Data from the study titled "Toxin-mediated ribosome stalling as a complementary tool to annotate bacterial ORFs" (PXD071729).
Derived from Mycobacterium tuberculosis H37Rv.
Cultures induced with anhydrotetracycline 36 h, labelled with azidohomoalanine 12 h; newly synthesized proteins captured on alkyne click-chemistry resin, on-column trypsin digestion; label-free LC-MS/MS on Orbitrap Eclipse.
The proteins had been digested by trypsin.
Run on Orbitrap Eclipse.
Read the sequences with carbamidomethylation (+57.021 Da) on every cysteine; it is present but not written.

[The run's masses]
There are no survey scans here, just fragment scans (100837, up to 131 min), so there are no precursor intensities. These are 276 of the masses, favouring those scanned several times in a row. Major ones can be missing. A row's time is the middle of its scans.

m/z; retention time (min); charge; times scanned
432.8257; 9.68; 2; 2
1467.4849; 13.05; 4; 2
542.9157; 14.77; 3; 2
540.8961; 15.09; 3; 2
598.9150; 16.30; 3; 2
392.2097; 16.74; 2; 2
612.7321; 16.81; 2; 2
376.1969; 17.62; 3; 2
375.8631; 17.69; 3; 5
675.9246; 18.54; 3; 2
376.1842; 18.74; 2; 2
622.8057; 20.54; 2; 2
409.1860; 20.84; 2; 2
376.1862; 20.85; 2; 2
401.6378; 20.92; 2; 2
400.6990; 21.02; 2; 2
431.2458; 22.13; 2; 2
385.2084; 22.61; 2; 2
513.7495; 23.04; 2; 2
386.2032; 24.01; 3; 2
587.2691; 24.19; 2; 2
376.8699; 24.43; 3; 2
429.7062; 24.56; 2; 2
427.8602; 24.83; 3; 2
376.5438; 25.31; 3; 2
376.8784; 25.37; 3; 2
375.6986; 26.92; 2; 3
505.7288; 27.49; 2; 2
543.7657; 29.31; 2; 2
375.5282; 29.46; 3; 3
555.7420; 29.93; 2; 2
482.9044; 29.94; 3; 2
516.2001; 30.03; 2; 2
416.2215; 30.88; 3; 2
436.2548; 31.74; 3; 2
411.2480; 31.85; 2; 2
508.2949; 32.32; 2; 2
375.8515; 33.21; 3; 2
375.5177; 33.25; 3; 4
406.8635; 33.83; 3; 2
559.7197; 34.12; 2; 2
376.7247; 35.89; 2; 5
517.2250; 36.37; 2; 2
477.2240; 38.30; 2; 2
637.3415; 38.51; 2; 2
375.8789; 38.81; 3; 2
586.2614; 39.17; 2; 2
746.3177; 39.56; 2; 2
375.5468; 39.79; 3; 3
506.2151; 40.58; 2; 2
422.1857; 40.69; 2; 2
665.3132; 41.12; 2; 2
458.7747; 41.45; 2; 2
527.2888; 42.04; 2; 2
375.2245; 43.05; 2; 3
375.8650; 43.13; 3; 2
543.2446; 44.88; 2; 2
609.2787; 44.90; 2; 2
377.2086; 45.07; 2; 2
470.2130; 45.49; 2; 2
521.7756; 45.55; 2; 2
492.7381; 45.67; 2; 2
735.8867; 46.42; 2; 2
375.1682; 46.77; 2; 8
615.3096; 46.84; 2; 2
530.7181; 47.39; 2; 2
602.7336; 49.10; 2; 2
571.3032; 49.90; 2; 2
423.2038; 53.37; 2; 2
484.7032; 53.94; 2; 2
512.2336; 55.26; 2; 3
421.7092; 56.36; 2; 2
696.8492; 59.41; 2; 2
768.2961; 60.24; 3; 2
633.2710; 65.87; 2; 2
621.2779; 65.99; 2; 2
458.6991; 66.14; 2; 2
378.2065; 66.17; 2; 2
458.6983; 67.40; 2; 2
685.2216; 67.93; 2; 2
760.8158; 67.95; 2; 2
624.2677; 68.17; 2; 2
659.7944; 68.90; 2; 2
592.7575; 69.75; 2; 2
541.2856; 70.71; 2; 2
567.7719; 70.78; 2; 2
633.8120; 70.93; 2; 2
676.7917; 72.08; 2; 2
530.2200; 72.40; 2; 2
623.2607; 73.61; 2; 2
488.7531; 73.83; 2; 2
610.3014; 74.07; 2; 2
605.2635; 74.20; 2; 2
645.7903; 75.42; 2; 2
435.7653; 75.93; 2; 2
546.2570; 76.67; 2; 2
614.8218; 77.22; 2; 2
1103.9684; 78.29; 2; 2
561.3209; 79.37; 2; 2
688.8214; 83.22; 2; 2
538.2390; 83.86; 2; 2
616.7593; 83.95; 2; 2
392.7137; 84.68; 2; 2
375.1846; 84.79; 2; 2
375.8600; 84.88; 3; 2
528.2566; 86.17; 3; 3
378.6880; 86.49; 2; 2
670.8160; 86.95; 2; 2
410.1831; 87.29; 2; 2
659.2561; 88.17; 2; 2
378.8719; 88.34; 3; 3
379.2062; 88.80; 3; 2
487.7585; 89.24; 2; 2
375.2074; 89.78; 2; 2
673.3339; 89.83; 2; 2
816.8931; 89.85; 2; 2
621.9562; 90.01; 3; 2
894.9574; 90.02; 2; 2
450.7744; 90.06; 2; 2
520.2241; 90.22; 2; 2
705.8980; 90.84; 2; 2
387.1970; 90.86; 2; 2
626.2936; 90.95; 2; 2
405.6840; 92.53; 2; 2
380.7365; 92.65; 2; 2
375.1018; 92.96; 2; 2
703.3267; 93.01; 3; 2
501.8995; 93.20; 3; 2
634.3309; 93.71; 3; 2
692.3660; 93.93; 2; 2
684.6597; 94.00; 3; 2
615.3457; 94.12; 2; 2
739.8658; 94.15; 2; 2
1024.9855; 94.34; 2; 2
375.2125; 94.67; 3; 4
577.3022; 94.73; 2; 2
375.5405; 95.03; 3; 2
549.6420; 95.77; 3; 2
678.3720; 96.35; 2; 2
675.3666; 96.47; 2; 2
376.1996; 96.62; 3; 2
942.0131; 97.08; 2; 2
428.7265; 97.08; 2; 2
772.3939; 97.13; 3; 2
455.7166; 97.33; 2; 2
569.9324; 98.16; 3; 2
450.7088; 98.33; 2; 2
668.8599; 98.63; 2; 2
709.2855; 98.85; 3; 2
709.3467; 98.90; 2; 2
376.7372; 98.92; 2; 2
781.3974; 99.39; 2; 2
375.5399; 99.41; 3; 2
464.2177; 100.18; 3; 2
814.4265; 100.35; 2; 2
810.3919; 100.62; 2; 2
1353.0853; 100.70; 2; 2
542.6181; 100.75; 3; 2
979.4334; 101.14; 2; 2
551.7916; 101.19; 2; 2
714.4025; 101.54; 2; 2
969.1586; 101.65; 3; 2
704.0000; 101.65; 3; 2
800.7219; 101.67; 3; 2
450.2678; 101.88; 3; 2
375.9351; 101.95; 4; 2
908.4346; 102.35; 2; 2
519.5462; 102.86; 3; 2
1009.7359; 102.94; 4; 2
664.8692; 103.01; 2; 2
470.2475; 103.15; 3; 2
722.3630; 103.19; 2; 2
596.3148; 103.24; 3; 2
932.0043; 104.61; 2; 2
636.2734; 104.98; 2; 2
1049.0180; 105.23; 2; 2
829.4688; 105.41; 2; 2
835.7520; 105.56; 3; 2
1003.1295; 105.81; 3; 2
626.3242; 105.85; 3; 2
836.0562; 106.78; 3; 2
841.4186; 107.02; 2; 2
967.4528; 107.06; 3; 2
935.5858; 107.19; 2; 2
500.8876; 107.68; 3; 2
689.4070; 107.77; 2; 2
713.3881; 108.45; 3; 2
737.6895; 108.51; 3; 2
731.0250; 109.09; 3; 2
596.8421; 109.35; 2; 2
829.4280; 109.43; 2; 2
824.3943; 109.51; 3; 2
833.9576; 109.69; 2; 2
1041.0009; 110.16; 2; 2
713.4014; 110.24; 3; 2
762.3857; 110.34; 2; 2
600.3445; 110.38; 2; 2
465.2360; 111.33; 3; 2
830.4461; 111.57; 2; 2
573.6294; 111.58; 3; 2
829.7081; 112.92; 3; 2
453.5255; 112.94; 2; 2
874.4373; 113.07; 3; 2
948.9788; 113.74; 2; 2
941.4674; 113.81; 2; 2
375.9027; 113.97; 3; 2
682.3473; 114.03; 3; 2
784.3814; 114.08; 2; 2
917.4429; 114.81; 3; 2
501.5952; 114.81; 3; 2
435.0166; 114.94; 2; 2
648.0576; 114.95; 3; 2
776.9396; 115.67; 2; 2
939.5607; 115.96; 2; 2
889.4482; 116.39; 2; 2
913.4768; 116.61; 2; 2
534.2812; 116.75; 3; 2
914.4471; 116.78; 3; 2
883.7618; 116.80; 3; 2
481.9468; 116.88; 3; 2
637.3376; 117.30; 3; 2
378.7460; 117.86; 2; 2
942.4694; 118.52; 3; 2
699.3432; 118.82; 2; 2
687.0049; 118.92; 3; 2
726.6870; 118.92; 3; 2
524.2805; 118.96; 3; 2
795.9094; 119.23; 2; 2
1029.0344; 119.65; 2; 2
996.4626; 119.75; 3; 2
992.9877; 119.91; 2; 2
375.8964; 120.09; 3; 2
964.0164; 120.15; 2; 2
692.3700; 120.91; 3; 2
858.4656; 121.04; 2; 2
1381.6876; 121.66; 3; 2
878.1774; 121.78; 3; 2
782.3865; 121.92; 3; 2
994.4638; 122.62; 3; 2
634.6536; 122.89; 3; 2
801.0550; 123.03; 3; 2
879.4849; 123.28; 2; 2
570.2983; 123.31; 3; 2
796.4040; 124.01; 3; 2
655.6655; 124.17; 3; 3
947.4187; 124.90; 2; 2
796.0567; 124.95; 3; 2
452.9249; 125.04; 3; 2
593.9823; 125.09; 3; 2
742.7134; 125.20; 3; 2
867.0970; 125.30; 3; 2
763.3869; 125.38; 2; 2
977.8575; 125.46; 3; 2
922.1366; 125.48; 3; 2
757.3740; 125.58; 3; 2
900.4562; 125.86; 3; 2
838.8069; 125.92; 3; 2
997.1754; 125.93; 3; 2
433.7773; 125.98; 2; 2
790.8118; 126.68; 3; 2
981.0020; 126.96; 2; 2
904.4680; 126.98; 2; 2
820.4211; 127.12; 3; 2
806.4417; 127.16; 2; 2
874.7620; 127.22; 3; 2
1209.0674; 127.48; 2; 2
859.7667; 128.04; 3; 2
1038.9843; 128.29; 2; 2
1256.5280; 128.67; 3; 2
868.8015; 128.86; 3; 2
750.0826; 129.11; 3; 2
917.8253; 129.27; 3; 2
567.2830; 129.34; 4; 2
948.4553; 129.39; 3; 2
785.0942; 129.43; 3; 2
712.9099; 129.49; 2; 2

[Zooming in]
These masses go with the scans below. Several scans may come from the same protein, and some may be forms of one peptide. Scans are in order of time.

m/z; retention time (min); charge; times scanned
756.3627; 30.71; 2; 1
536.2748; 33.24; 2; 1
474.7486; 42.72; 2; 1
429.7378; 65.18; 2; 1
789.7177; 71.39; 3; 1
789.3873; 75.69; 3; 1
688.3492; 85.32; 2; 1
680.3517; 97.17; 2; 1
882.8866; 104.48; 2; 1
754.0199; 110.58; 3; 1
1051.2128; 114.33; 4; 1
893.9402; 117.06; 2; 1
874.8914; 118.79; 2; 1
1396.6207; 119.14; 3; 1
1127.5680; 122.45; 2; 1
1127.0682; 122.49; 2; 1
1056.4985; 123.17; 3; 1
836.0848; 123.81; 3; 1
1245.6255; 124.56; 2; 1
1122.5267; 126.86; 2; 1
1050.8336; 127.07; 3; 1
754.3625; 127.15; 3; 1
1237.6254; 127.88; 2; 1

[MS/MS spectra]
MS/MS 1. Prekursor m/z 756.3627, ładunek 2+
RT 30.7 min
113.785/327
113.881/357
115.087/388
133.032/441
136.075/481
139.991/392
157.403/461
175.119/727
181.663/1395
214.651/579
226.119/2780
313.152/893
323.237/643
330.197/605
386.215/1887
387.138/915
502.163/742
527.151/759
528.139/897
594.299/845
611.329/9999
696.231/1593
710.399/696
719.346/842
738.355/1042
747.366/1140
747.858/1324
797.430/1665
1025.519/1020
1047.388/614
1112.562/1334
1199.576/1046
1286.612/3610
Assigned peaks: y1 +R at 175.12, y3 +PN at 386.22, y6 +PGA at 611.33, y7 +V at 710.40, y8 +S at 797.43, y10 +NN at 1025.52, y11 +S at 1112.56, y12 +S at 1199.58, y13 +S at 1286.61, b2 +PQ at 226.12, b3 +S at 313.15, y6-NH3 at 594.30, precursor-H2O++ at 747.37, precursor-NH3++ at 747.86
Best candidate: PQSSSNNSVPGAPNR [almost certain]

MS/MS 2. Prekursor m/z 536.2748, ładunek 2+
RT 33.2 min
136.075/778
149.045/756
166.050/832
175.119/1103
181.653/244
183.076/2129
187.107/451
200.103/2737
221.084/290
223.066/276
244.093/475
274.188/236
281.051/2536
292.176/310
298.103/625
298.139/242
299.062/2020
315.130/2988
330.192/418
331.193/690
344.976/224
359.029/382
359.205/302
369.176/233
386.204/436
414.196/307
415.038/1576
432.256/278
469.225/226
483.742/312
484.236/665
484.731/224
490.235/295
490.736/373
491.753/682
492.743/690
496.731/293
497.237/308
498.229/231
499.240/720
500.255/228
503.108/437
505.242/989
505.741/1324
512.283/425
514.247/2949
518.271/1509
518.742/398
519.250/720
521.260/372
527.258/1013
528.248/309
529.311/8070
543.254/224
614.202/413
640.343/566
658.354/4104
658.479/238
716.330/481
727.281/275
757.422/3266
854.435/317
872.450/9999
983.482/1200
Assigned peaks: y1 +R at 175.12, y2 +V at 274.19, y4 +SA at 432.26, y5 +P at 529.31, y6 +E at 658.35, y7 +V at 757.42, y8 +D at 872.45, b2 +AQ at 200.10, b3 +D at 315.13, b4 +V at 414.20, y5-NH3 at 512.28, y6-H2O at 640.34, y8-H2O at 854.44, y9-NH3 at 983.48, y9-H2O++ at 491.75, b2-NH3 at 183.08, b3-NH3 at 298.10, a4 at 386.20, internal QD at 244.09
Best candidate: AQDVEPSAVR [almost certain]
Another precursor seems to contribute: HCGSGDLYGGNEPSR, 3+, precursor 535.90. Ions: y3 at 359.21, b6 at 614.20, y7 at 716.33, b7 at 727.28

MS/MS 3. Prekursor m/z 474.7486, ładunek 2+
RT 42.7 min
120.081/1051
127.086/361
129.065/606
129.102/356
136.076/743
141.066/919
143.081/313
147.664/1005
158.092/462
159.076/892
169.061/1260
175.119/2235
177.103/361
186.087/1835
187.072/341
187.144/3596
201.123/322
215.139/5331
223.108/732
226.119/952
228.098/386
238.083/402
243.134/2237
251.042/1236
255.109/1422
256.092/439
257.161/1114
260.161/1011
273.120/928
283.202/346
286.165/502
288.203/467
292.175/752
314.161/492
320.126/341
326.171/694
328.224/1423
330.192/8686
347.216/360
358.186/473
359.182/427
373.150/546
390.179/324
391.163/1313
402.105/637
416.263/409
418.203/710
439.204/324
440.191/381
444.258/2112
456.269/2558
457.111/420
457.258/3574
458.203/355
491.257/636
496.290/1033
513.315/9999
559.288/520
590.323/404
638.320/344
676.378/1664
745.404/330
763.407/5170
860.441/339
Assigned peaks: y1 +R at 175.12, y2 +L at 288.20, y3 +Q at 416.26, y4 +P at 513.32, y4++ at 257.16, y5 +Y at 676.38, y6 +S at 763.41, b2 +AN at 186.09, b3 +S at 273.12, y4-NH3 at 496.29, y6-H2O at 745.40, b2-NH3 at 169.06, b3-H2O at 255.11, b3-NH3 at 256.09, a2 at 158.09, Y immonium at 136.08
Best candidate: ANSYPQLR [almost certain]

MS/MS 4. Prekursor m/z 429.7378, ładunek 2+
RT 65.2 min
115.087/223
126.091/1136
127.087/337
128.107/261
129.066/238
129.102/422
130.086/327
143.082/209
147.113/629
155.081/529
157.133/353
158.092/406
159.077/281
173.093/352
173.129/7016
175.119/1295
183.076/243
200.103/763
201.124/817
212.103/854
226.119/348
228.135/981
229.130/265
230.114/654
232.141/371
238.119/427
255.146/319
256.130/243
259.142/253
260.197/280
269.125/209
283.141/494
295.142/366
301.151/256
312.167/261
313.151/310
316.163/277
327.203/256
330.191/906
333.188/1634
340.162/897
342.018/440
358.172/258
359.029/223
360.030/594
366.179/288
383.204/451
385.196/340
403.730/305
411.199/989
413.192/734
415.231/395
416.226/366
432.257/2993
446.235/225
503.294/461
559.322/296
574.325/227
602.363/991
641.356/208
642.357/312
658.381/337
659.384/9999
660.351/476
Assigned peaks: y1 +R at 175.12, y2 +G at 232.14, y4 +VD at 446.24, y5 +L at 559.32, y1-NH3 at 158.09, y6-NH3 at 641.36, b2-H2O at 183.08, a2 at 173.09
Best candidate: EAVLVDGR [highly likely]

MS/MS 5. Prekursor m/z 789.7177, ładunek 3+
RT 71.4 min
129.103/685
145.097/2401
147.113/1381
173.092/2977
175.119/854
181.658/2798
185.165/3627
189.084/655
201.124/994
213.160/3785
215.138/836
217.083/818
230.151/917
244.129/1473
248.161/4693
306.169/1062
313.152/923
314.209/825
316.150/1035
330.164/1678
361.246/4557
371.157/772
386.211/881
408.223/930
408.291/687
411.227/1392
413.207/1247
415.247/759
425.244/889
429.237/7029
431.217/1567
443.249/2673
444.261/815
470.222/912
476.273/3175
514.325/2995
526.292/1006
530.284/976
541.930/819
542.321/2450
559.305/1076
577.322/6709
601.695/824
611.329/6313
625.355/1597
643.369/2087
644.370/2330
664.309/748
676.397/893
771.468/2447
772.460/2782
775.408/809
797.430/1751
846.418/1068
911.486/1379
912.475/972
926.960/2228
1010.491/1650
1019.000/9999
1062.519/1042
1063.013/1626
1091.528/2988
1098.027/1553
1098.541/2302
Against scan 1, the neutral mass is about 855.42 Da heavier. The peaks in common include scan 1's y1, y3, y6 and y8.
Assigned peaks: y1 +R at 175.12, y3 +PN at 386.21, y6 +PGA at 611.33, y6++ at 306.17, y8 +SV at 797.43, y9 +N at 911.49, y18++ at 926.96, y20++ +PS at 1019.00, y21++ +S at 1062.52, y22++ +A at 1098.03, b2 +TA at 173.09, b3 +A at 244.13, y20-NH3++ at 1010.49, b4-H2O at 313.15, a2 at 145.10, y21++ isotope at 1063.01
Best candidate: TAASPSPSRPQSSSN[Deamidated]NSVPGAPNR [about even]; else TAASPSPSRPQ[Deamidated]SSSNNSVPGAPNR [less likely]; else TAASPSPSRPQSSSNN[Deamidated]SVPGAPNR [less likely]
The site of the modification is ambiguous.

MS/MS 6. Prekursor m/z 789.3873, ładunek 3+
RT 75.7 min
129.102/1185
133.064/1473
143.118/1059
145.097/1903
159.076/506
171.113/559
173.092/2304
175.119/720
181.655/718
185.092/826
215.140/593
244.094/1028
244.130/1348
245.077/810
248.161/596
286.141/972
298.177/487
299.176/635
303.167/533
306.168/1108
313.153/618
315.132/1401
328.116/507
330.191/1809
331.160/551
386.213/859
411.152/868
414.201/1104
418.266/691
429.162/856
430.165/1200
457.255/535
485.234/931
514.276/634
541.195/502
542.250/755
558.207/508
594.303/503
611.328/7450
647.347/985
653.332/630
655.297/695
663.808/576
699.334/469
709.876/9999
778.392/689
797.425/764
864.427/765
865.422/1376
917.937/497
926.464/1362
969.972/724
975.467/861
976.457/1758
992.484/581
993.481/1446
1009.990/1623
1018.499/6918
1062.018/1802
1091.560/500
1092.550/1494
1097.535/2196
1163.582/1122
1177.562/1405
Relative to scan 1, this peptide measures about 854.43 Da heavier. Recurring here: scan 1's y1, y3, y6 and y8.
Assigned peaks: y1 +R at 175.12, y3 +PN at 386.21, y4 +A at 457.26, y5 +G at 514.28, y6 +P at 611.33, y6++ at 306.17, y8 +SV at 797.43, y18++ at 926.46, y19++ +S at 969.97, y20++ +P at 1018.50, y21++ +S at 1062.02, y22++ +A at 1097.54, b2 +TA at 173.09, b3 +A at 244.13, b4 +S at 331.16, b8 at 699.33, y6-NH3 at 594.30, y20-NH3++ at 1009.99, b4-H2O at 313.15, b19-H2O++ at 917.94, a2 at 145.10, a4 at 303.17, internal AS at 159.08, internal SP at 185.09
Best candidate: TAASPSPSRPQSSSNNSVPGAPNR [almost certain]
Another precursor seems to contribute: AVDQAVQSMGGNGLTK, 2+, precursor 788.39. Ions: b2 at 171.11, y2 at 248.16, b3 at 286.14, b4 at 414.20, y4 at 418.27, b5 at 485.23, y9 at 864.43, y10 at 992.48, y11 at 1091.56

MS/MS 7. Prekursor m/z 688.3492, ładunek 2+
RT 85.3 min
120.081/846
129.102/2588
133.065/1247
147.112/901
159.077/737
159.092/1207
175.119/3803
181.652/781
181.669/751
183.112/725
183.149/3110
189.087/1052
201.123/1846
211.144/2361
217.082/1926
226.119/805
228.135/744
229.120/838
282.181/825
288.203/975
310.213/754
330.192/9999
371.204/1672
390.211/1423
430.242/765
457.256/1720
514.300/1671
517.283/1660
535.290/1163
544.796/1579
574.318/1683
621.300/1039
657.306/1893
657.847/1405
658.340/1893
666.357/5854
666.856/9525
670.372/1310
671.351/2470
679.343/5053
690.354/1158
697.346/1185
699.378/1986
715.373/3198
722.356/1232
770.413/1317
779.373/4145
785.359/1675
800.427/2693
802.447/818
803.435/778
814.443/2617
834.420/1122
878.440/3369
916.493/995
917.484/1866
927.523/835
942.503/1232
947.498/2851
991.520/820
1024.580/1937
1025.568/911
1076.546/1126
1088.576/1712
Assigned peaks: y1 +R at 175.12, y2 +L at 288.20, y5 +GM[Oxidation]E at 621.30, y6 +T at 722.36, y7 +G at 779.37, y8 +V at 878.44, y9 +L at 991.52, y10 +P at 1088.58, y10++ at 544.80, b2 +SE at 217.08, y7-CH4SO at 715.37, y8-CH4SO at 814.44, y9-CH4SO at 927.52, y10-CH4SO at 1024.58, a2 at 189.09, precursor-H2O++ at 679.34, internal APL at 282.18, internal PLV at 310.21
Best candidate: SEAPLVGTGM[Oxidation]ELR [almost certain]

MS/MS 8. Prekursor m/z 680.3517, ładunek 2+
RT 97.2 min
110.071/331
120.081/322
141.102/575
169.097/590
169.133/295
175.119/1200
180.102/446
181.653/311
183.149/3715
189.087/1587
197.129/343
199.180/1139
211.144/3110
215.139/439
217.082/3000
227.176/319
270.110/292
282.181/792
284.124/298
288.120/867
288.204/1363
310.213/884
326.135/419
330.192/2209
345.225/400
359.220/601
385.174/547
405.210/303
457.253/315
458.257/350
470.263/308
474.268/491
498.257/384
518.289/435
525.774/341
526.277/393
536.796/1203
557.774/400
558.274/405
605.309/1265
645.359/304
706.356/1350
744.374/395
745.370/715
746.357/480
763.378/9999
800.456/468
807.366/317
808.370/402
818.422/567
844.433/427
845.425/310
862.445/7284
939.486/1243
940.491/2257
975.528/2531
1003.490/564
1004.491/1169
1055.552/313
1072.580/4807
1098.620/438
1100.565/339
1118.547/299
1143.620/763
Relative to scan 7, this peptide measures about 15.99 Da lighter. Shared peaks include that scan's b2, y1 and y2. Shifted by that mass: that scan's y5 to 605.31, y6 to 706.36, y7 to 763.38, y8 to 862.45, y9 to 975.53.
Assigned peaks: y1 +R at 175.12, y2 +L at 288.20, y5 +GME at 605.31, y6 +T at 706.36, y7 +G at 763.38, y8 +V at 862.45, y9 +L at 975.53, y10 +P at 1072.58, y10++ at 536.80, y11 +A at 1143.62, b2 +SE at 217.08, b3 +A at 288.12, b4 +P at 385.17, b5 +L at 498.26, y7-H2O at 745.37, y7-NH3 at 746.36, y8-H2O at 844.43, y8-NH3 at 845.43, y10-NH3 at 1055.55, b3-H2O at 270.11, a2 at 189.09, a5 at 470.26, internal AP-CO at 141.10, internal AP at 169.10, internal PL-CO at 183.15, internal PL at 211.14, internal APL at 282.18, internal PLV at 310.21
Best candidate: SEAPLVGTGMELR [almost certain]
Another precursor seems to contribute: LIQPVAM[Oxidation]DEGLR, 2+, precursor 679.36. Ions: b2 at 227.18, y3 at 345.23, y4 at 474.27, y7 at 807.37, y9 at 1003.49

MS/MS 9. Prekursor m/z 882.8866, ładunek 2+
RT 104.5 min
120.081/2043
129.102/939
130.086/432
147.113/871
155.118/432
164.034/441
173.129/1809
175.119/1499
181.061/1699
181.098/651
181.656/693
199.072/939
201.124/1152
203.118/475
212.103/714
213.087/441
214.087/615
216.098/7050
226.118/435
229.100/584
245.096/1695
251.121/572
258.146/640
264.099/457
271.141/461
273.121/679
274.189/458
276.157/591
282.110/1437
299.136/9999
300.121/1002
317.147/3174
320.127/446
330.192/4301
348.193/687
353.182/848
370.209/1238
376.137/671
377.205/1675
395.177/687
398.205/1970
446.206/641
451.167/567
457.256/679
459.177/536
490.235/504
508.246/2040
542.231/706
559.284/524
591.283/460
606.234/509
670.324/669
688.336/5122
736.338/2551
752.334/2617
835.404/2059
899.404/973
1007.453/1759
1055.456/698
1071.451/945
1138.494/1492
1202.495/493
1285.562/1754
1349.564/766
Assigned peaks: y1 +K at 147.11, y2 +E at 276.16, y3 +T at 377.21, y4 +M at 508.25, y6 +PM[Oxidation] at 752.33, y7 +F at 899.40, y9 +GD at 1071.45, y10 +M at 1202.50, y11 +F at 1349.56, b2 +SQ at 216.10, b3 +T at 317.15, y1-H2O at 129.10, y1-NH3 at 130.09, y2-H2O at 258.15, y4-H2O at 490.24, y5-CH4SO at 591.28, y6-CH4SO at 688.34, y7-CH4SO at 835.40, y9-CH4SO at 1007.45, y10-CH4SO at 1138.49, y11-CH4SO at 1285.56, b2-NH3 at 199.07, b3-H2O at 299.14, b3-NH3 at 300.12, b4-H2O at 398.21, internal TV-CO at 173.13, internal TV at 201.12, internal PM[Oxidation] at 245.10, internal GDF at 320.13, internal TVF at 348.19, internal PM[Oxidation]M at 376.14, internal FMGD at 451.17, F immonium at 120.08
Best candidate: SQTVFMGDFPM[Oxidation]MTEK [highly likely]; else SQTVFM[Oxidation]GDFPMMTEK [less likely]
The site of the modification is ambiguous.

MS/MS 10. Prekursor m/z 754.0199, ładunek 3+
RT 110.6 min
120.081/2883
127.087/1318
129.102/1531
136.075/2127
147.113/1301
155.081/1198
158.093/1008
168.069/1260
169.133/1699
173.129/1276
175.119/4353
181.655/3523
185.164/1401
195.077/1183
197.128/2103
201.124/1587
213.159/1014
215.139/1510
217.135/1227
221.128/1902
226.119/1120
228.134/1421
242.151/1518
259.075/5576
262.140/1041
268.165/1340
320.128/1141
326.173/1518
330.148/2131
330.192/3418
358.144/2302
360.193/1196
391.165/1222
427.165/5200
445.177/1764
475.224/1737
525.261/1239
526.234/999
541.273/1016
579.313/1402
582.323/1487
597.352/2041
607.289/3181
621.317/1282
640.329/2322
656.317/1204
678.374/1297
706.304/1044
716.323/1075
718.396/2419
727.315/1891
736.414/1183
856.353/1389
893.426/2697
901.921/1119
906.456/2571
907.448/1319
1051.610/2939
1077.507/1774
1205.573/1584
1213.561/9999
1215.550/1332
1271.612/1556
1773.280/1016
Assigned peaks: y1 +R at 175.12, y3 +AN at 360.19, y4 +D at 475.22, y6 +HD at 727.32, y7 +E at 856.35, y10 +PFL at 1213.56, y10++ at 607.29, b2 +[Gln->pyro-Glu]-QM[Oxidation] at 259.08, b3 +V at 358.14, b4 +S at 445.18, b7 +VAT at 716.32, b16++ at 893.43, y1-NH3 at 158.09, b2-CH4SO at 195.08, b4-H2O at 427.17, b5-H2O at 526.23, a3 at 330.15, internal TAM[Oxidation] at 320.13, internal ATAM[Oxidation] at 391.17, F immonium at 120.08
Best candidate: [Gln->pyro-Glu]-QM[Oxidation]VSVATAM[Oxidation]IPFLEHDDANR [almost certain]

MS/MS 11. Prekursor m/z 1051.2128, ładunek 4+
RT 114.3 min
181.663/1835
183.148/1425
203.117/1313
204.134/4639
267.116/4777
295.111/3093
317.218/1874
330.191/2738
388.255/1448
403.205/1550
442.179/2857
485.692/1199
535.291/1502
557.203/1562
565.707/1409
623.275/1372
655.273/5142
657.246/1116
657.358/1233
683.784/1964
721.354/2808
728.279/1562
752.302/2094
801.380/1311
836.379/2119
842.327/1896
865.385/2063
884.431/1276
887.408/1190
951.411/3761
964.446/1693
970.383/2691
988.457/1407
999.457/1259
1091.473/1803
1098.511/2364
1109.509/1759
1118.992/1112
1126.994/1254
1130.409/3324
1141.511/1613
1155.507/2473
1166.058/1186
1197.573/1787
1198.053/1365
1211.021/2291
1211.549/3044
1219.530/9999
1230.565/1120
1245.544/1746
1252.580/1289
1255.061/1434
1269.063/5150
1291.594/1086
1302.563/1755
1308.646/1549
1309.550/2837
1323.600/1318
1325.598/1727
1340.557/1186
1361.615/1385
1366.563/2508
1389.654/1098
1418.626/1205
Assigned peaks: y2 +GK at 204.13, y3 +L at 317.22, y4 +A at 388.26, y5 +M[Oxidation] at 535.29, y7 +GE at 721.35, y8 +D at 836.38, y9 +D at 951.41, y12 +PCT at 1309.55, y12++ at 655.27, y13 +G at 1366.56, y13++ at 683.78, b6 at 657.25, b7 +A at 728.28, b8 +N at 842.33, b9 +Q at 970.38, b9++ at 485.69, b10 +C at 1130.41, b10++ at 565.71, b12 +PI at 1340.56, b20++ at 1091.47, b21++ +A at 1126.99, b22++ +G at 1155.51, b23++ +Q at 1219.53, b24++ +V at 1269.06, b25++ +I at 1325.60, b27++ +AD at 1418.63, y7-CH4SO at 657.36, y9-CH4SO at 887.41, y10-CH4SO at 988.46, y12-CH4SO at 1245.54, y12-CH4SO++ at 623.28, y13-CH4SO at 1302.56, b10-NH3++ at 557.20, b23-NH3++ at 1211.02
Best candidate: SNHGTCANQCPIVDAGDRVEAGQVIADGPCTDDGEM[Oxidation]ALGK [almost certain]

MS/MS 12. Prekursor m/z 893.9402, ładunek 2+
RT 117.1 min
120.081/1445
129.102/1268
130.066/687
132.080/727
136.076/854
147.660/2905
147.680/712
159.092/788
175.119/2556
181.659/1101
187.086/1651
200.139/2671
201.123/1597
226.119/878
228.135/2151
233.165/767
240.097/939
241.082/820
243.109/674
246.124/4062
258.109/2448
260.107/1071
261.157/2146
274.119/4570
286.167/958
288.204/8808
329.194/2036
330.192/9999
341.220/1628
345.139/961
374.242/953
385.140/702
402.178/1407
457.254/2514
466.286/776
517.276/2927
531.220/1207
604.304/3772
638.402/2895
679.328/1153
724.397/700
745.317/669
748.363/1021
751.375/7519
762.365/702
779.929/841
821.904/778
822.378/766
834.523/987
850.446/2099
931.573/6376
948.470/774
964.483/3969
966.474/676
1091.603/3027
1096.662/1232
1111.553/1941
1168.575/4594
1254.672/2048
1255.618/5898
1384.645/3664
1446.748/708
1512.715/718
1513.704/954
Assigned peaks: y1 +R at 175.12, y3 +PG at 329.19, y6 +PVL at 638.40, y8 +PV at 834.52, y9 +P at 931.57, y9++ at 466.29, y10 +C at 1091.60, y11 +Y at 1254.67, b2 +MQ at 260.11, Y immonium at 136.08, W immonium at 159.09
Best candidate: MQSWYCPPVPVLPGR [highly likely]

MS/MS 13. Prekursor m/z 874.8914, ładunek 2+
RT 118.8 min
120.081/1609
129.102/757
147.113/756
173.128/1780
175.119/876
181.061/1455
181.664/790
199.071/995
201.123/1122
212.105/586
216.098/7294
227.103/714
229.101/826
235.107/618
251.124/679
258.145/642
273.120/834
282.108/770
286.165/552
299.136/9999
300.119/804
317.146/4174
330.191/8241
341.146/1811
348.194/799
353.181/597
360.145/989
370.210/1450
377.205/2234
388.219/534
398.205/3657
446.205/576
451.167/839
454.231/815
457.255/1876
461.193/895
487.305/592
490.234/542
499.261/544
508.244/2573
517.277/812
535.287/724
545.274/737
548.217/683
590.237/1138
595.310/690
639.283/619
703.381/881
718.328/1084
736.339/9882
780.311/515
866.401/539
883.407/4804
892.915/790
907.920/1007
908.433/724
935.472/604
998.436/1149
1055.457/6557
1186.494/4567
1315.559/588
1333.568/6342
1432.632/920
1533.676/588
Compared with scan 9, this peptide measures about 15.99 Da lighter. Shared peaks include that scan's b2, b3, y1, y3 and y4. Shifted by that mass: scan 9's y6 to 736.34, y7 to 883.41, y9 to 1055.46, y10 to 1186.49, y11 to 1333.57.
Assigned peaks: y1 +K at 147.11, y3 +TE at 377.21, y4 +M at 508.24, y5 +M at 639.28, y6 +P at 736.34, y7 +F at 883.41, y8 +D at 998.44, y9 +G at 1055.46, y10 +M at 1186.49, y11 +F at 1333.57, y12 +V at 1432.63, y13 +T at 1533.68, b2 +SQ at 216.10, b3 +T at 317.15, y1-H2O at 129.10, y2-H2O at 258.15, y4-H2O at 490.23, y6-H2O at 718.33, y11-H2O at 1315.56, b2-NH3 at 199.07, b3-H2O at 299.14, b3-NH3 at 300.12, b4-H2O at 398.21, b5-H2O at 545.27, internal TV-CO at 173.13, internal TV at 201.12, internal PM at 229.10, internal TVF at 348.19, internal PMM at 360.15, internal FMGD at 451.17, internal PMMT at 461.19, internal PMMTE at 590.24, F immonium at 120.08
Best candidate: SQTVFMGDFPMMTEK [almost certain]

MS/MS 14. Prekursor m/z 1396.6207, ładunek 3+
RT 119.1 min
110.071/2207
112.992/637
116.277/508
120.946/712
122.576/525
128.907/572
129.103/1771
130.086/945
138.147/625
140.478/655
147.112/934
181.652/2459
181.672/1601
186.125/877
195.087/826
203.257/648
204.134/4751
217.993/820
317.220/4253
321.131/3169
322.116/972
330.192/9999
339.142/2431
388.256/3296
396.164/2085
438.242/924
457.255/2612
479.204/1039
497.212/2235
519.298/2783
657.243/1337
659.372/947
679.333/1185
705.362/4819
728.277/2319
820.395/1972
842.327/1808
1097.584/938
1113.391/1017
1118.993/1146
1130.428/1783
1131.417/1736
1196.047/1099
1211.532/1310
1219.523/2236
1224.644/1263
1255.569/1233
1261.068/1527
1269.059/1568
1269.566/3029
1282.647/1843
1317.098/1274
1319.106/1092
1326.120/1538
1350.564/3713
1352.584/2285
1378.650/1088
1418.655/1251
Assigned peaks: y1 +K at 147.11, y2 +G at 204.13, y3 +L at 317.22, y4 +A at 388.26, y5 +M at 519.30, y7 +GE at 705.36, y8 +D at 820.40, y13 at 1350.56, b3 +SNH at 339.14, b4 +G at 396.16, b5 +T at 497.21, b6 +C at 657.24, b7 +A at 728.28, b8 +N at 842.33, b10 +QC at 1130.43, b23++ at 1219.52, b24++ +V at 1269.06, b27++ +IAD at 1418.66, y1-H2O at 129.10, y1-NH3 at 130.09, y2-H2O at 186.13, b3-H2O at 321.13, b3-NH3 at 322.12, b5-H2O at 479.20, b10-NH3 at 1113.39, b25-NH3++ at 1317.10, internal HG at 195.09, H immonium at 110.07, b24++ isotope at 1269.57
Best candidate: SNHGTCANQCPIVDAGDRVEAGQVIADGPCTDDGEMALGK selected as M+2 [highly likely]

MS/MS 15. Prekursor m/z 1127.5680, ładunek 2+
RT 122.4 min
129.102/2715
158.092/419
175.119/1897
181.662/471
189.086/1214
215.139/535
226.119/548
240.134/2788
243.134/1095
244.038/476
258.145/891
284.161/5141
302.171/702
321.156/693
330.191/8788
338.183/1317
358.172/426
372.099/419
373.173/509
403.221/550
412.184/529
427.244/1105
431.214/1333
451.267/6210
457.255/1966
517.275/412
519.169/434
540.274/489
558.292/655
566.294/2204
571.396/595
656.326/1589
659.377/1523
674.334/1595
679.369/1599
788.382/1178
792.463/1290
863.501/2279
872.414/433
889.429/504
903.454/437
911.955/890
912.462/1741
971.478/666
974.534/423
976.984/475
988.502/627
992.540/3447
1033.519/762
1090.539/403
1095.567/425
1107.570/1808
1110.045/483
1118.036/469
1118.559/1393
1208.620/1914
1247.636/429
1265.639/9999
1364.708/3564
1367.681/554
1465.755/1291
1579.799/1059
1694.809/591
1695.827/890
Assigned peaks: y1 +R at 175.12, y2 +Y at 338.18, y3 +I at 451.27, y4 +D at 566.29, y5 +L at 679.37, y6 +L at 792.46, y7 +A at 863.50, y8 +E at 992.54, y9 +D at 1107.57, y10 +T at 1208.62, y11 +G at 1265.64, y12 +V at 1364.71, y13 +T at 1465.76, y14 +N at 1579.80, y15 +D at 1694.81, y16++ +K at 911.96, b2 +ST at 189.09, b3 +L at 302.17, b4 +E at 431.21, b6 +KD at 674.33, b7 +N at 788.38, b8 +T at 889.43, b9 +V at 988.50, y1-NH3 at 158.09, y2-NH3 at 321.16, y8-H2O at 974.53, y9-NH3 at 1090.54, y11-H2O at 1247.64, y16-NH3++ at 903.45, b3-H2O at 284.16, b6-H2O at 656.33, b9-NH3 at 971.48, a4 at 403.22, precursor-NH3++ at 1118.56, internal TL at 215.14, internal EK-H2O at 240.13, internal LE at 243.13, internal EK at 258.15, internal KDN at 358.17, internal EKD at 373.17, y16++ isotope at 912.46, y15 isotope at 1695.83
Best candidate: STLEKDNTVGTDEALLDIYR selected as M+1 [almost certain]

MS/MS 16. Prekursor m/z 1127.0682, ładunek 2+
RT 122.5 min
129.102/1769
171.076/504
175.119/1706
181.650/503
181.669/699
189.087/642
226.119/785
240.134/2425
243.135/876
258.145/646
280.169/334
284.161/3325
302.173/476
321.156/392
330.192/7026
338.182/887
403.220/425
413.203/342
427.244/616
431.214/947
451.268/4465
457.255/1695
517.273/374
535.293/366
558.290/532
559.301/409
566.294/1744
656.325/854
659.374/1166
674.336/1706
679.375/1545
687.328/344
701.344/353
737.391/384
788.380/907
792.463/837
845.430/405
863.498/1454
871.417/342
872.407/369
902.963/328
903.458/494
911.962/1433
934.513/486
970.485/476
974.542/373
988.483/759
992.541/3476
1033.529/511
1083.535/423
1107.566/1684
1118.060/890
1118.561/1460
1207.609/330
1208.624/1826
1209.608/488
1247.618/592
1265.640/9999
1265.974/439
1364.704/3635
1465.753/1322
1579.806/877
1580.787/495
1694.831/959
Assigned peaks: y1 +R at 175.12, y2 +Y at 338.18, y3 +I at 451.27, y4 +D at 566.29, y5 +L at 679.38, y6 +L at 792.46, y7 +A at 863.50, y8 +E at 992.54, y9 +D at 1107.57, y10 +T at 1208.62, y11 +G at 1265.64, y12 +V at 1364.70, y13 +T at 1465.75, y14 +N at 1579.81, y15 +D at 1694.83, y16++ +K at 911.96, b2 +ST at 189.09, b3 +L at 302.17, b4 +E at 431.21, b6 +KD at 674.34, b7 +N at 788.38, b9 +TV at 988.48, y2-NH3 at 321.16, y8-H2O at 974.54, y11-H2O at 1247.62, y16-H2O++ at 902.96, y16-NH3++ at 903.46, b2-H2O at 171.08, b3-H2O at 284.16, b4-H2O at 413.20, b6-H2O at 656.33, b8-H2O at 871.42, b8-NH3 at 872.41, b9-H2O at 970.49, a4 at 403.22, precursor-H2O++ at 1118.06, precursor-NH3++ at 1118.56, internal EK-H2O at 240.13, internal LE at 243.14, internal EK at 258.15
Best candidate: STLEKDNTVGTDEALLDIYR [almost certain]

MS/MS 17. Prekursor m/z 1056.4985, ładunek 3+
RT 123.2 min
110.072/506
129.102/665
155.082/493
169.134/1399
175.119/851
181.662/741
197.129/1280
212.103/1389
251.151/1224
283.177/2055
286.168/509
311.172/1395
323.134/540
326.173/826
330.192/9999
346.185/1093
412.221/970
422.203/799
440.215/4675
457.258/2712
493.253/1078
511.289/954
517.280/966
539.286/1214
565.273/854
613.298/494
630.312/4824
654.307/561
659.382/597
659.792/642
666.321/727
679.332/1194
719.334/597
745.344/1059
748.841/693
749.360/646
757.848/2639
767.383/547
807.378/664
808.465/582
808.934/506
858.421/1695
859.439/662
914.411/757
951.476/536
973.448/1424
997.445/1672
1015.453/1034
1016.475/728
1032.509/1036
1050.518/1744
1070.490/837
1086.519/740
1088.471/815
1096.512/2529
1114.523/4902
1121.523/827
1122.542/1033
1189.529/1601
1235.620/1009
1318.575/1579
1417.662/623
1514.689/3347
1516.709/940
Assigned peaks: y1 +R at 175.12, y3 +GN at 346.19, y4 +F at 493.25, y5 +H at 630.31, y6 +D at 745.34, y7 +I at 858.42, y8 +D at 973.45, y9 +D at 1088.47, y10 +T at 1189.53, y11 +E at 1318.58, y11++ at 659.79, y13 +PV at 1514.69, y13++ at 757.85, y14++ +V at 807.38, b2 +LH at 251.15, b5 +EGQ at 565.27, b6 +T at 666.32, b8 +TM[Oxidation] at 914.41, b9 +T at 1015.45, b10 +V at 1114.52, y13-H2O++ at 748.84, b7-H2O at 749.36, b9-H2O at 997.45, b10-CH4SO at 1050.52, b10-H2O at 1096.51, b13-H2O++ at 654.31, internal PG at 155.08, internal VP-CO at 169.13, internal VP at 197.13, internal PGG at 212.10, internal VPGG at 311.17, internal EVP at 326.17, internal PGGVE at 440.22, internal PGGVEV at 539.29, H immonium at 110.07
Best candidate: LHEGQTTM[Oxidation]TVPGGVEVPVETDDIDHFGNR selected as M+1 [almost certain]

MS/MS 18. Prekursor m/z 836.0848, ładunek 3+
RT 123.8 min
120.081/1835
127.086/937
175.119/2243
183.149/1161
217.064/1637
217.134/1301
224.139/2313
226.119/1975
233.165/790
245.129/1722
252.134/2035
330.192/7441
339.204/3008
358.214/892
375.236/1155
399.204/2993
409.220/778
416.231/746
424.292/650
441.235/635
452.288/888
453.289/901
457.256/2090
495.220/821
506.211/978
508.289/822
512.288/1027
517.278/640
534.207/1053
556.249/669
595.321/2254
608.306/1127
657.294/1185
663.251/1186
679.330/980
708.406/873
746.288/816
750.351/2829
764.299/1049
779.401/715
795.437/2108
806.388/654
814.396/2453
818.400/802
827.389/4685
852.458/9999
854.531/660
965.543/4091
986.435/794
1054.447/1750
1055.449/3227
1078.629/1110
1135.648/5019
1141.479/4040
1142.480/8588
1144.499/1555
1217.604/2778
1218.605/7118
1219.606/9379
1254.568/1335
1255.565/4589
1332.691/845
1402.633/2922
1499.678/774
Assigned peaks: y1 +R at 175.12, y3 +YA at 409.22, y4 +V at 508.29, y5 +S at 595.32, y6 +L at 708.41, y7 +S at 795.44, y8 +G at 852.46, y9 +I at 965.54, y10 +L at 1078.63, y11 +G at 1135.65, b4 at 534.21, b5 +E at 663.25, b6 +T at 764.30, b6-H2O at 746.29, a4 at 506.21, internal IETP at 441.24, internal PEGPN at 495.22, internal PEGPNI at 608.31
Best candidate: M[Oxidation]CP[Oxidation]IETPEGPNIGLIGSLSVYAR [less likely]; else M[Oxidation]CP[Oxidation]IETPEGPNIGLLGSLSVYAR [less likely]
I/L variants: identical fragment masses.

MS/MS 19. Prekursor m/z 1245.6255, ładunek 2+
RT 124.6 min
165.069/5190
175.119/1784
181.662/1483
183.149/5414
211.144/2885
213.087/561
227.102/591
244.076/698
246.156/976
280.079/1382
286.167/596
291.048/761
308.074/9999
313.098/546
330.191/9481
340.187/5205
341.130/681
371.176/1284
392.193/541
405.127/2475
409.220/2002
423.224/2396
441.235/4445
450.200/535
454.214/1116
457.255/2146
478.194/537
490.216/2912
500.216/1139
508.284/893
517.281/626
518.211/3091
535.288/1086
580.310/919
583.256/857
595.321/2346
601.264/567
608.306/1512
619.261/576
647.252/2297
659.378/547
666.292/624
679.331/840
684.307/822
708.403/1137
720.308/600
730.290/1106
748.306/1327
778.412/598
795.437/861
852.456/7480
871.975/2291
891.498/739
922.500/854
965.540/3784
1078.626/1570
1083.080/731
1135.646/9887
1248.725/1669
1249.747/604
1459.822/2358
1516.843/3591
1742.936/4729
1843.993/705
Assigned peaks: y1 +R at 175.12, y2 +A at 246.16, y3 +Y at 409.22, y4 +V at 508.28, y5 +S at 595.32, y6 +L at 708.40, y7 +S at 795.44, y8 +G at 852.46, y9 +I at 965.54, y10 +L at 1078.63, y11 +G at 1135.65, y12 +I at 1248.73, y14 +PN at 1459.82, y15 +G at 1516.84, y17 +PE at 1742.94, y17++ at 871.98, y18 +T at 1843.99, y18++ at 922.50, b2 +M[Oxidation]C at 308.07, b3 +P at 405.13, b4 +I at 518.21, b5 +E at 647.25, b6 +T at 748.31, y3-NH3 at 392.19, y7-NH3 at 778.41, y21-H2O++ at 1083.08, b2-CH4SO at 244.08, b3-CH4SO at 341.13, b4-CH4SO at 454.21, b5-CH4SO at 583.26, b6-CH4SO at 684.31, b6-H2O at 730.29, a2 at 280.08, a4 at 490.22, a5 at 619.26, a6 at 720.31, internal PI-CO at 183.15, internal PI at 211.14, internal PE at 227.10, internal PIE at 340.19, internal CPI at 371.18, internal PIET at 441.24, internal CPIE at 500.22, internal PEGPNI at 608.31
Best candidate: M[Oxidation]CPIETPEGPNIGLIGSLSVYAR [about even]; else M[Oxidation]CPIETPEGPNIGLLGSLSVYAR [about even]
I/L variants: identical fragment masses.

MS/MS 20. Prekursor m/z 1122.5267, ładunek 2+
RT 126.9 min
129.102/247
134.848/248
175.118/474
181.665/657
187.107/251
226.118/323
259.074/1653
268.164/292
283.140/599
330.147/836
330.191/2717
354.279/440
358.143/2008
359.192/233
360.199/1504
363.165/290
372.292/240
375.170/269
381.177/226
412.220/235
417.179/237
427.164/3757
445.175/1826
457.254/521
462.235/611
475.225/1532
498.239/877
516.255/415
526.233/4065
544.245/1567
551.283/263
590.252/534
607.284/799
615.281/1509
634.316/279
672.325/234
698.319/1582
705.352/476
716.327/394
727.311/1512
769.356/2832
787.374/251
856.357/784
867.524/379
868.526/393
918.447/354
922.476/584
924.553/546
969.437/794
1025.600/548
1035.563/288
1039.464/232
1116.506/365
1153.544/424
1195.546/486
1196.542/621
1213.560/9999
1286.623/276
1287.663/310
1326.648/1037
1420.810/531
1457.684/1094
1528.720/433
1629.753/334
Against scan 10, this peptide measures about 16.00 Da lighter. The peaks in common include scan 10's b7, y1, y3, y4, y6, y7, y10 and y10++.
Assigned peaks: y1 +R at 175.12, y3 +AN at 360.20, y4 +D at 475.23, y5 +D at 590.25, y6 +H at 727.31, y7 +E at 856.36, y8 +L at 969.44, y9 +F at 1116.51, y10 +P at 1213.56, y10++ at 607.28, y11 +I at 1326.65, y12 +M at 1457.68, y13 +A at 1528.72, b2 +[Gln->pyro-Glu]-QM[Oxidation] at 259.07, b3 +V at 358.14, b4 +S at 445.18, b5 +V at 544.25, b6 +A at 615.28, b7 +T at 716.33, y10-H2O at 1195.55, y10-NH3 at 1196.54, b4-CH4SO at 381.18, b4-H2O at 427.16, b5-H2O at 526.23, b6-CH4SO at 551.28, b7-H2O at 698.32, b8-H2O at 769.36, a3 at 330.15, a4 at 417.18, internal VS at 187.11, internal SVAT at 359.19, internal ATAM at 375.17
Best candidate: [Gln->pyro-Glu]-QM[Oxidation]VSVATAMIPFLEHDDANR [almost certain]

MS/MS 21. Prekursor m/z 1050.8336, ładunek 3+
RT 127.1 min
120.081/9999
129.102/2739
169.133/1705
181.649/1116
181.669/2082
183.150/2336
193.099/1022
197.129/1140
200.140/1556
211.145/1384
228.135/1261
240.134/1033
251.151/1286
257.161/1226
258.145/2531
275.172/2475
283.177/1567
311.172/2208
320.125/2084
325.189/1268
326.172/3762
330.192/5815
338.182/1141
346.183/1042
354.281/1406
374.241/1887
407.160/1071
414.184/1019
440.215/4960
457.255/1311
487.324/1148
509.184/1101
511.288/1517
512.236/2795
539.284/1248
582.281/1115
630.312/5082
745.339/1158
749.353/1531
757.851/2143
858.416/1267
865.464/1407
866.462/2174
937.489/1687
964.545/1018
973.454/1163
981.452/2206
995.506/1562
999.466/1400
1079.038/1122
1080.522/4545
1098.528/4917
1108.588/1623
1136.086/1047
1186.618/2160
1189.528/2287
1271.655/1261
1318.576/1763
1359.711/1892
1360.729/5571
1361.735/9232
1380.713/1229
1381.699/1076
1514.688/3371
Assigned peaks: y3 +GNR at 346.18, y5 +HF at 630.31, y6 +D at 745.34, y7 +I at 858.42, y8 +D at 973.45, y10 +TD at 1189.53, y11 +E at 1318.58, y13 +PV at 1514.69, y13++ at 757.85, b2 +LH at 251.15, b9 at 999.47, b10 +V at 1098.53, b7-H2O at 749.35, b9-H2O at 981.45, b10-H2O at 1080.52, internal VPGG at 311.17, internal EVP at 326.17, internal PGGVE at 440.22, internal PGGVEV at 539.28, F immonium at 120.08
Best candidate: LHEGQTTMTVPGGVEVPVETDDIDHFGNR [highly likely]

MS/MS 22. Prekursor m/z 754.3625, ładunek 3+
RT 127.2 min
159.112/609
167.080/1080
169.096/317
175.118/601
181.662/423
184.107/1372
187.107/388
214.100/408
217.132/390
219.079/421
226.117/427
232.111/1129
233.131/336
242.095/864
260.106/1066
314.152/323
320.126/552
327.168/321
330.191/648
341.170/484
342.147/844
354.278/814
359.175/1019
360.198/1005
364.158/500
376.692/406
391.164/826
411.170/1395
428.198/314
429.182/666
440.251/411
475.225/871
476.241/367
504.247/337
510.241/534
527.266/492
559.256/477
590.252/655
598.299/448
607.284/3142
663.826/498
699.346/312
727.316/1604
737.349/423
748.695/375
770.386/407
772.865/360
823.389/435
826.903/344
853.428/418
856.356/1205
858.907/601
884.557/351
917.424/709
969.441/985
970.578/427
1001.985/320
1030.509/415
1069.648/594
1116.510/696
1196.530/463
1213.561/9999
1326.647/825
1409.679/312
Compared with scan 10, the neutral mass is about 1.03 Da heavier. The peaks in common include scan 10's y1, y3, y4, y6, y7, y10 and y10++. Shifted by that mass: scan 10's b2 to 260.11, b3 to 359.18.
Assigned peaks: y1 +R at 175.12, y3 +AN at 360.20, y4 +D at 475.23, y5 +D at 590.25, y6 +H at 727.32, y6++ at 364.16, y7 +E at 856.36, y8 +L at 969.44, y9 +F at 1116.51, y10 +P at 1213.56, y10++ at 607.28, y11 +I at 1326.65, y11++ at 663.83, y12++ +M[Oxidation] at 737.35, y13++ +A at 772.87, y14++ +T at 823.39, y15++ +A at 858.91, b2 +QM at 260.11, b3 +V at 359.18, y10-NH3 at 1196.53, y12-CH4SO at 1409.68, y15-CH4SO++ at 826.90, b2-H2O at 242.10, b3-H2O at 341.17, b3-NH3 at 342.15, b4-H2O at 428.20, b4-NH3 at 429.18, b5-H2O at 527.27, b6-H2O at 598.30, b7-H2O at 699.35, b8-H2O at 770.39, b9-H2O at 917.42, b10-H2O at 1030.51, a2 at 232.11, precursor-NH3+++ at 748.70, internal VS-CO at 159.11, internal VS-H2O at 169.10, internal VS at 187.11, internal AM[Oxidation] at 219.08, internal TAM[Oxidation] at 320.13, internal ATAM[Oxidation] at 391.16
Best candidate: QMVSVATAM[Oxidation]IPFLEHDDANR [almost certain]

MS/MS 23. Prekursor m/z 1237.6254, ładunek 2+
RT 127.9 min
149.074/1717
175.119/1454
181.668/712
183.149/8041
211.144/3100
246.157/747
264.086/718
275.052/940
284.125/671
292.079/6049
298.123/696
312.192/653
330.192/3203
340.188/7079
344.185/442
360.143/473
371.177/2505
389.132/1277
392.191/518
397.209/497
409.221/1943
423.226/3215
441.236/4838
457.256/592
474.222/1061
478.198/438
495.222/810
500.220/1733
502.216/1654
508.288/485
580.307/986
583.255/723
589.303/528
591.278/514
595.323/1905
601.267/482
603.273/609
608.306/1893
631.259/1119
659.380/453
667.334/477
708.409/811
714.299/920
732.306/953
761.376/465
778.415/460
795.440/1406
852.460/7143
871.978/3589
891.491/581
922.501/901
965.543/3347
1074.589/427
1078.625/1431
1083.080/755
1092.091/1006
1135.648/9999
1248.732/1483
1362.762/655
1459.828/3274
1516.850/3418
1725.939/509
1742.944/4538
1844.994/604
Assigned peaks: y1 +R at 175.12, y2 +A at 246.16, y3 +Y at 409.22, y4 +V at 508.29, y5 +S at 595.32, y6 +L at 708.41, y7 +S at 795.44, y8 +G at 852.46, y9 +I at 965.54, y10 +L at 1078.63, y11 +G at 1135.65, y12 +I at 1248.73, y14 +PN at 1459.83, y15 +G at 1516.85, y17 +PE at 1742.94, y17++ at 871.98, y18++ +T at 922.50, y21++ +PIE at 1092.09, b2 +MC at 292.08, b3 +P at 389.13, b4 +I at 502.22, b5 +E at 631.26, b6 +T at 732.31, y3-NH3 at 392.19, y7-NH3 at 778.42, y21-H2O++ at 1083.08, b6-H2O at 714.30, a2 at 264.09, a4 at 474.22, internal PI-CO at 183.15, internal PI at 211.14, internal PEG at 284.13, internal PIE at 340.19, internal IET at 344.19, internal CPI at 371.18, internal PIET at 441.24, internal PEGPN at 495.22, internal CPIE at 500.22, internal PEGPNI at 608.31, internal PIETPE at 667.33
Best candidate: MCPIETPEGPNIGLIGSLSVYAR [about even]; else MCPIETPEGPNIGLLGSLSVYAR [about even]
I/L variants: identical fragment masses.

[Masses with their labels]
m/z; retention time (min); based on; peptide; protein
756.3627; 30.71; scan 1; PQSSSNNSVPGAPNR; rpoB
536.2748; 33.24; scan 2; AQDVEPSAVR; mshC
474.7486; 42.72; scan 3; ANSYPQLR; Methyltransferase (I6YGE4)
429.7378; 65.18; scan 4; EAVLVDGR; Methyltransferase (I6YGE4)
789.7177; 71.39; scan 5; TAASPSPSRPQSSSN[Deamidated]NSVPGAPNR (site uncertain); rpoB
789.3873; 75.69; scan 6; TAASPSPSRPQSSSNNSVPGAPNR; rpoB
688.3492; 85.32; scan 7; SEAPLVGTGM[Oxidation]ELR; rpoB
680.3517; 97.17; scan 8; SEAPLVGTGMELR; rpoB
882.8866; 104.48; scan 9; SQTVFMGDFPM[Oxidation]MTEK (site uncertain); rpoB
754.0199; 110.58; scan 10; [Gln->pyro-Glu]-QM[Oxidation]VSVATAM[Oxidation]IPFLEHDDANR; rpoB
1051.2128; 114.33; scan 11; SNHGTCANQCPIVDAGDRVEAGQVIADGPCTDDGEM[Oxidation]ALGK; rpoB
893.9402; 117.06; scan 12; MQSWYCPPVPVLPGR; mshC
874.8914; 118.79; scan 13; SQTVFMGDFPMMTEK; rpoB
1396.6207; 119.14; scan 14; SNHGTCANQCPIVDAGDRVEAGQVIADGPCTDDGEMALGK selected as M+2; rpoB
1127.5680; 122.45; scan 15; STLEKDNTVGTDEALLDIYR selected as M+1; rpoB
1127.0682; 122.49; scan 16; STLEKDNTVGTDEALLDIYR; rpoB
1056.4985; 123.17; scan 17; LHEGQTTM[Oxidation]TVPGGVEVPVETDDIDHFGNR selected as M+1; rpoB
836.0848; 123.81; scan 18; M[Oxidation]CP[Oxidation]IETPEGPNIGLIGSLSVYAR (only a guess); rpoB, if the peptide is right
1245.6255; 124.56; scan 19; M[Oxidation]CPIETPEGPNIGLIGSLSVYAR (I or L uncertain); rpoB
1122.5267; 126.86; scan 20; [Gln->pyro-Glu]-QM[Oxidation]VSVATAMIPFLEHDDANR; rpoB
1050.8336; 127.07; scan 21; LHEGQTTMTVPGGVEVPVETDDIDHFGNR; rpoB
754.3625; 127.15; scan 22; QMVSVATAM[Oxidation]IPFLEHDDANR; rpoB
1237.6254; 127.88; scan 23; MCPIETPEGPNIGLIGSLSVYAR (I or L uncertain); rpoB

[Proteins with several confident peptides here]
- Scans 1, 5, 6, 7, 8, 9, 10, 11, 13, 14, 15, 16, 17, 19, 20, 21, 22 and 23: 9 peptides of DNA-directed RNA polymerase subunit beta (rpoB, P9WGY9). These scans cover residues 15-38, 149-163, 260-279, 348-376, 483-505, 585-604, 621-633 and 678-717 of its 1178 residues. Scan 18 may belong here too.
- Scans 2 and 12: 2 peptides of L-cysteine:1D-myo-inositol 2-amino-2-deoxy-alpha-D-glucopyranoside ligase (mshC, P9WJM9). These scans cover residues 1-15 and 307-316 of its 414 residues.
- Scans 3 and 4: 2 peptides of Methyltransferase (Rv3528c, I6YGE4). These scans cover residues 58-65 and 74-81 of its 237 residues.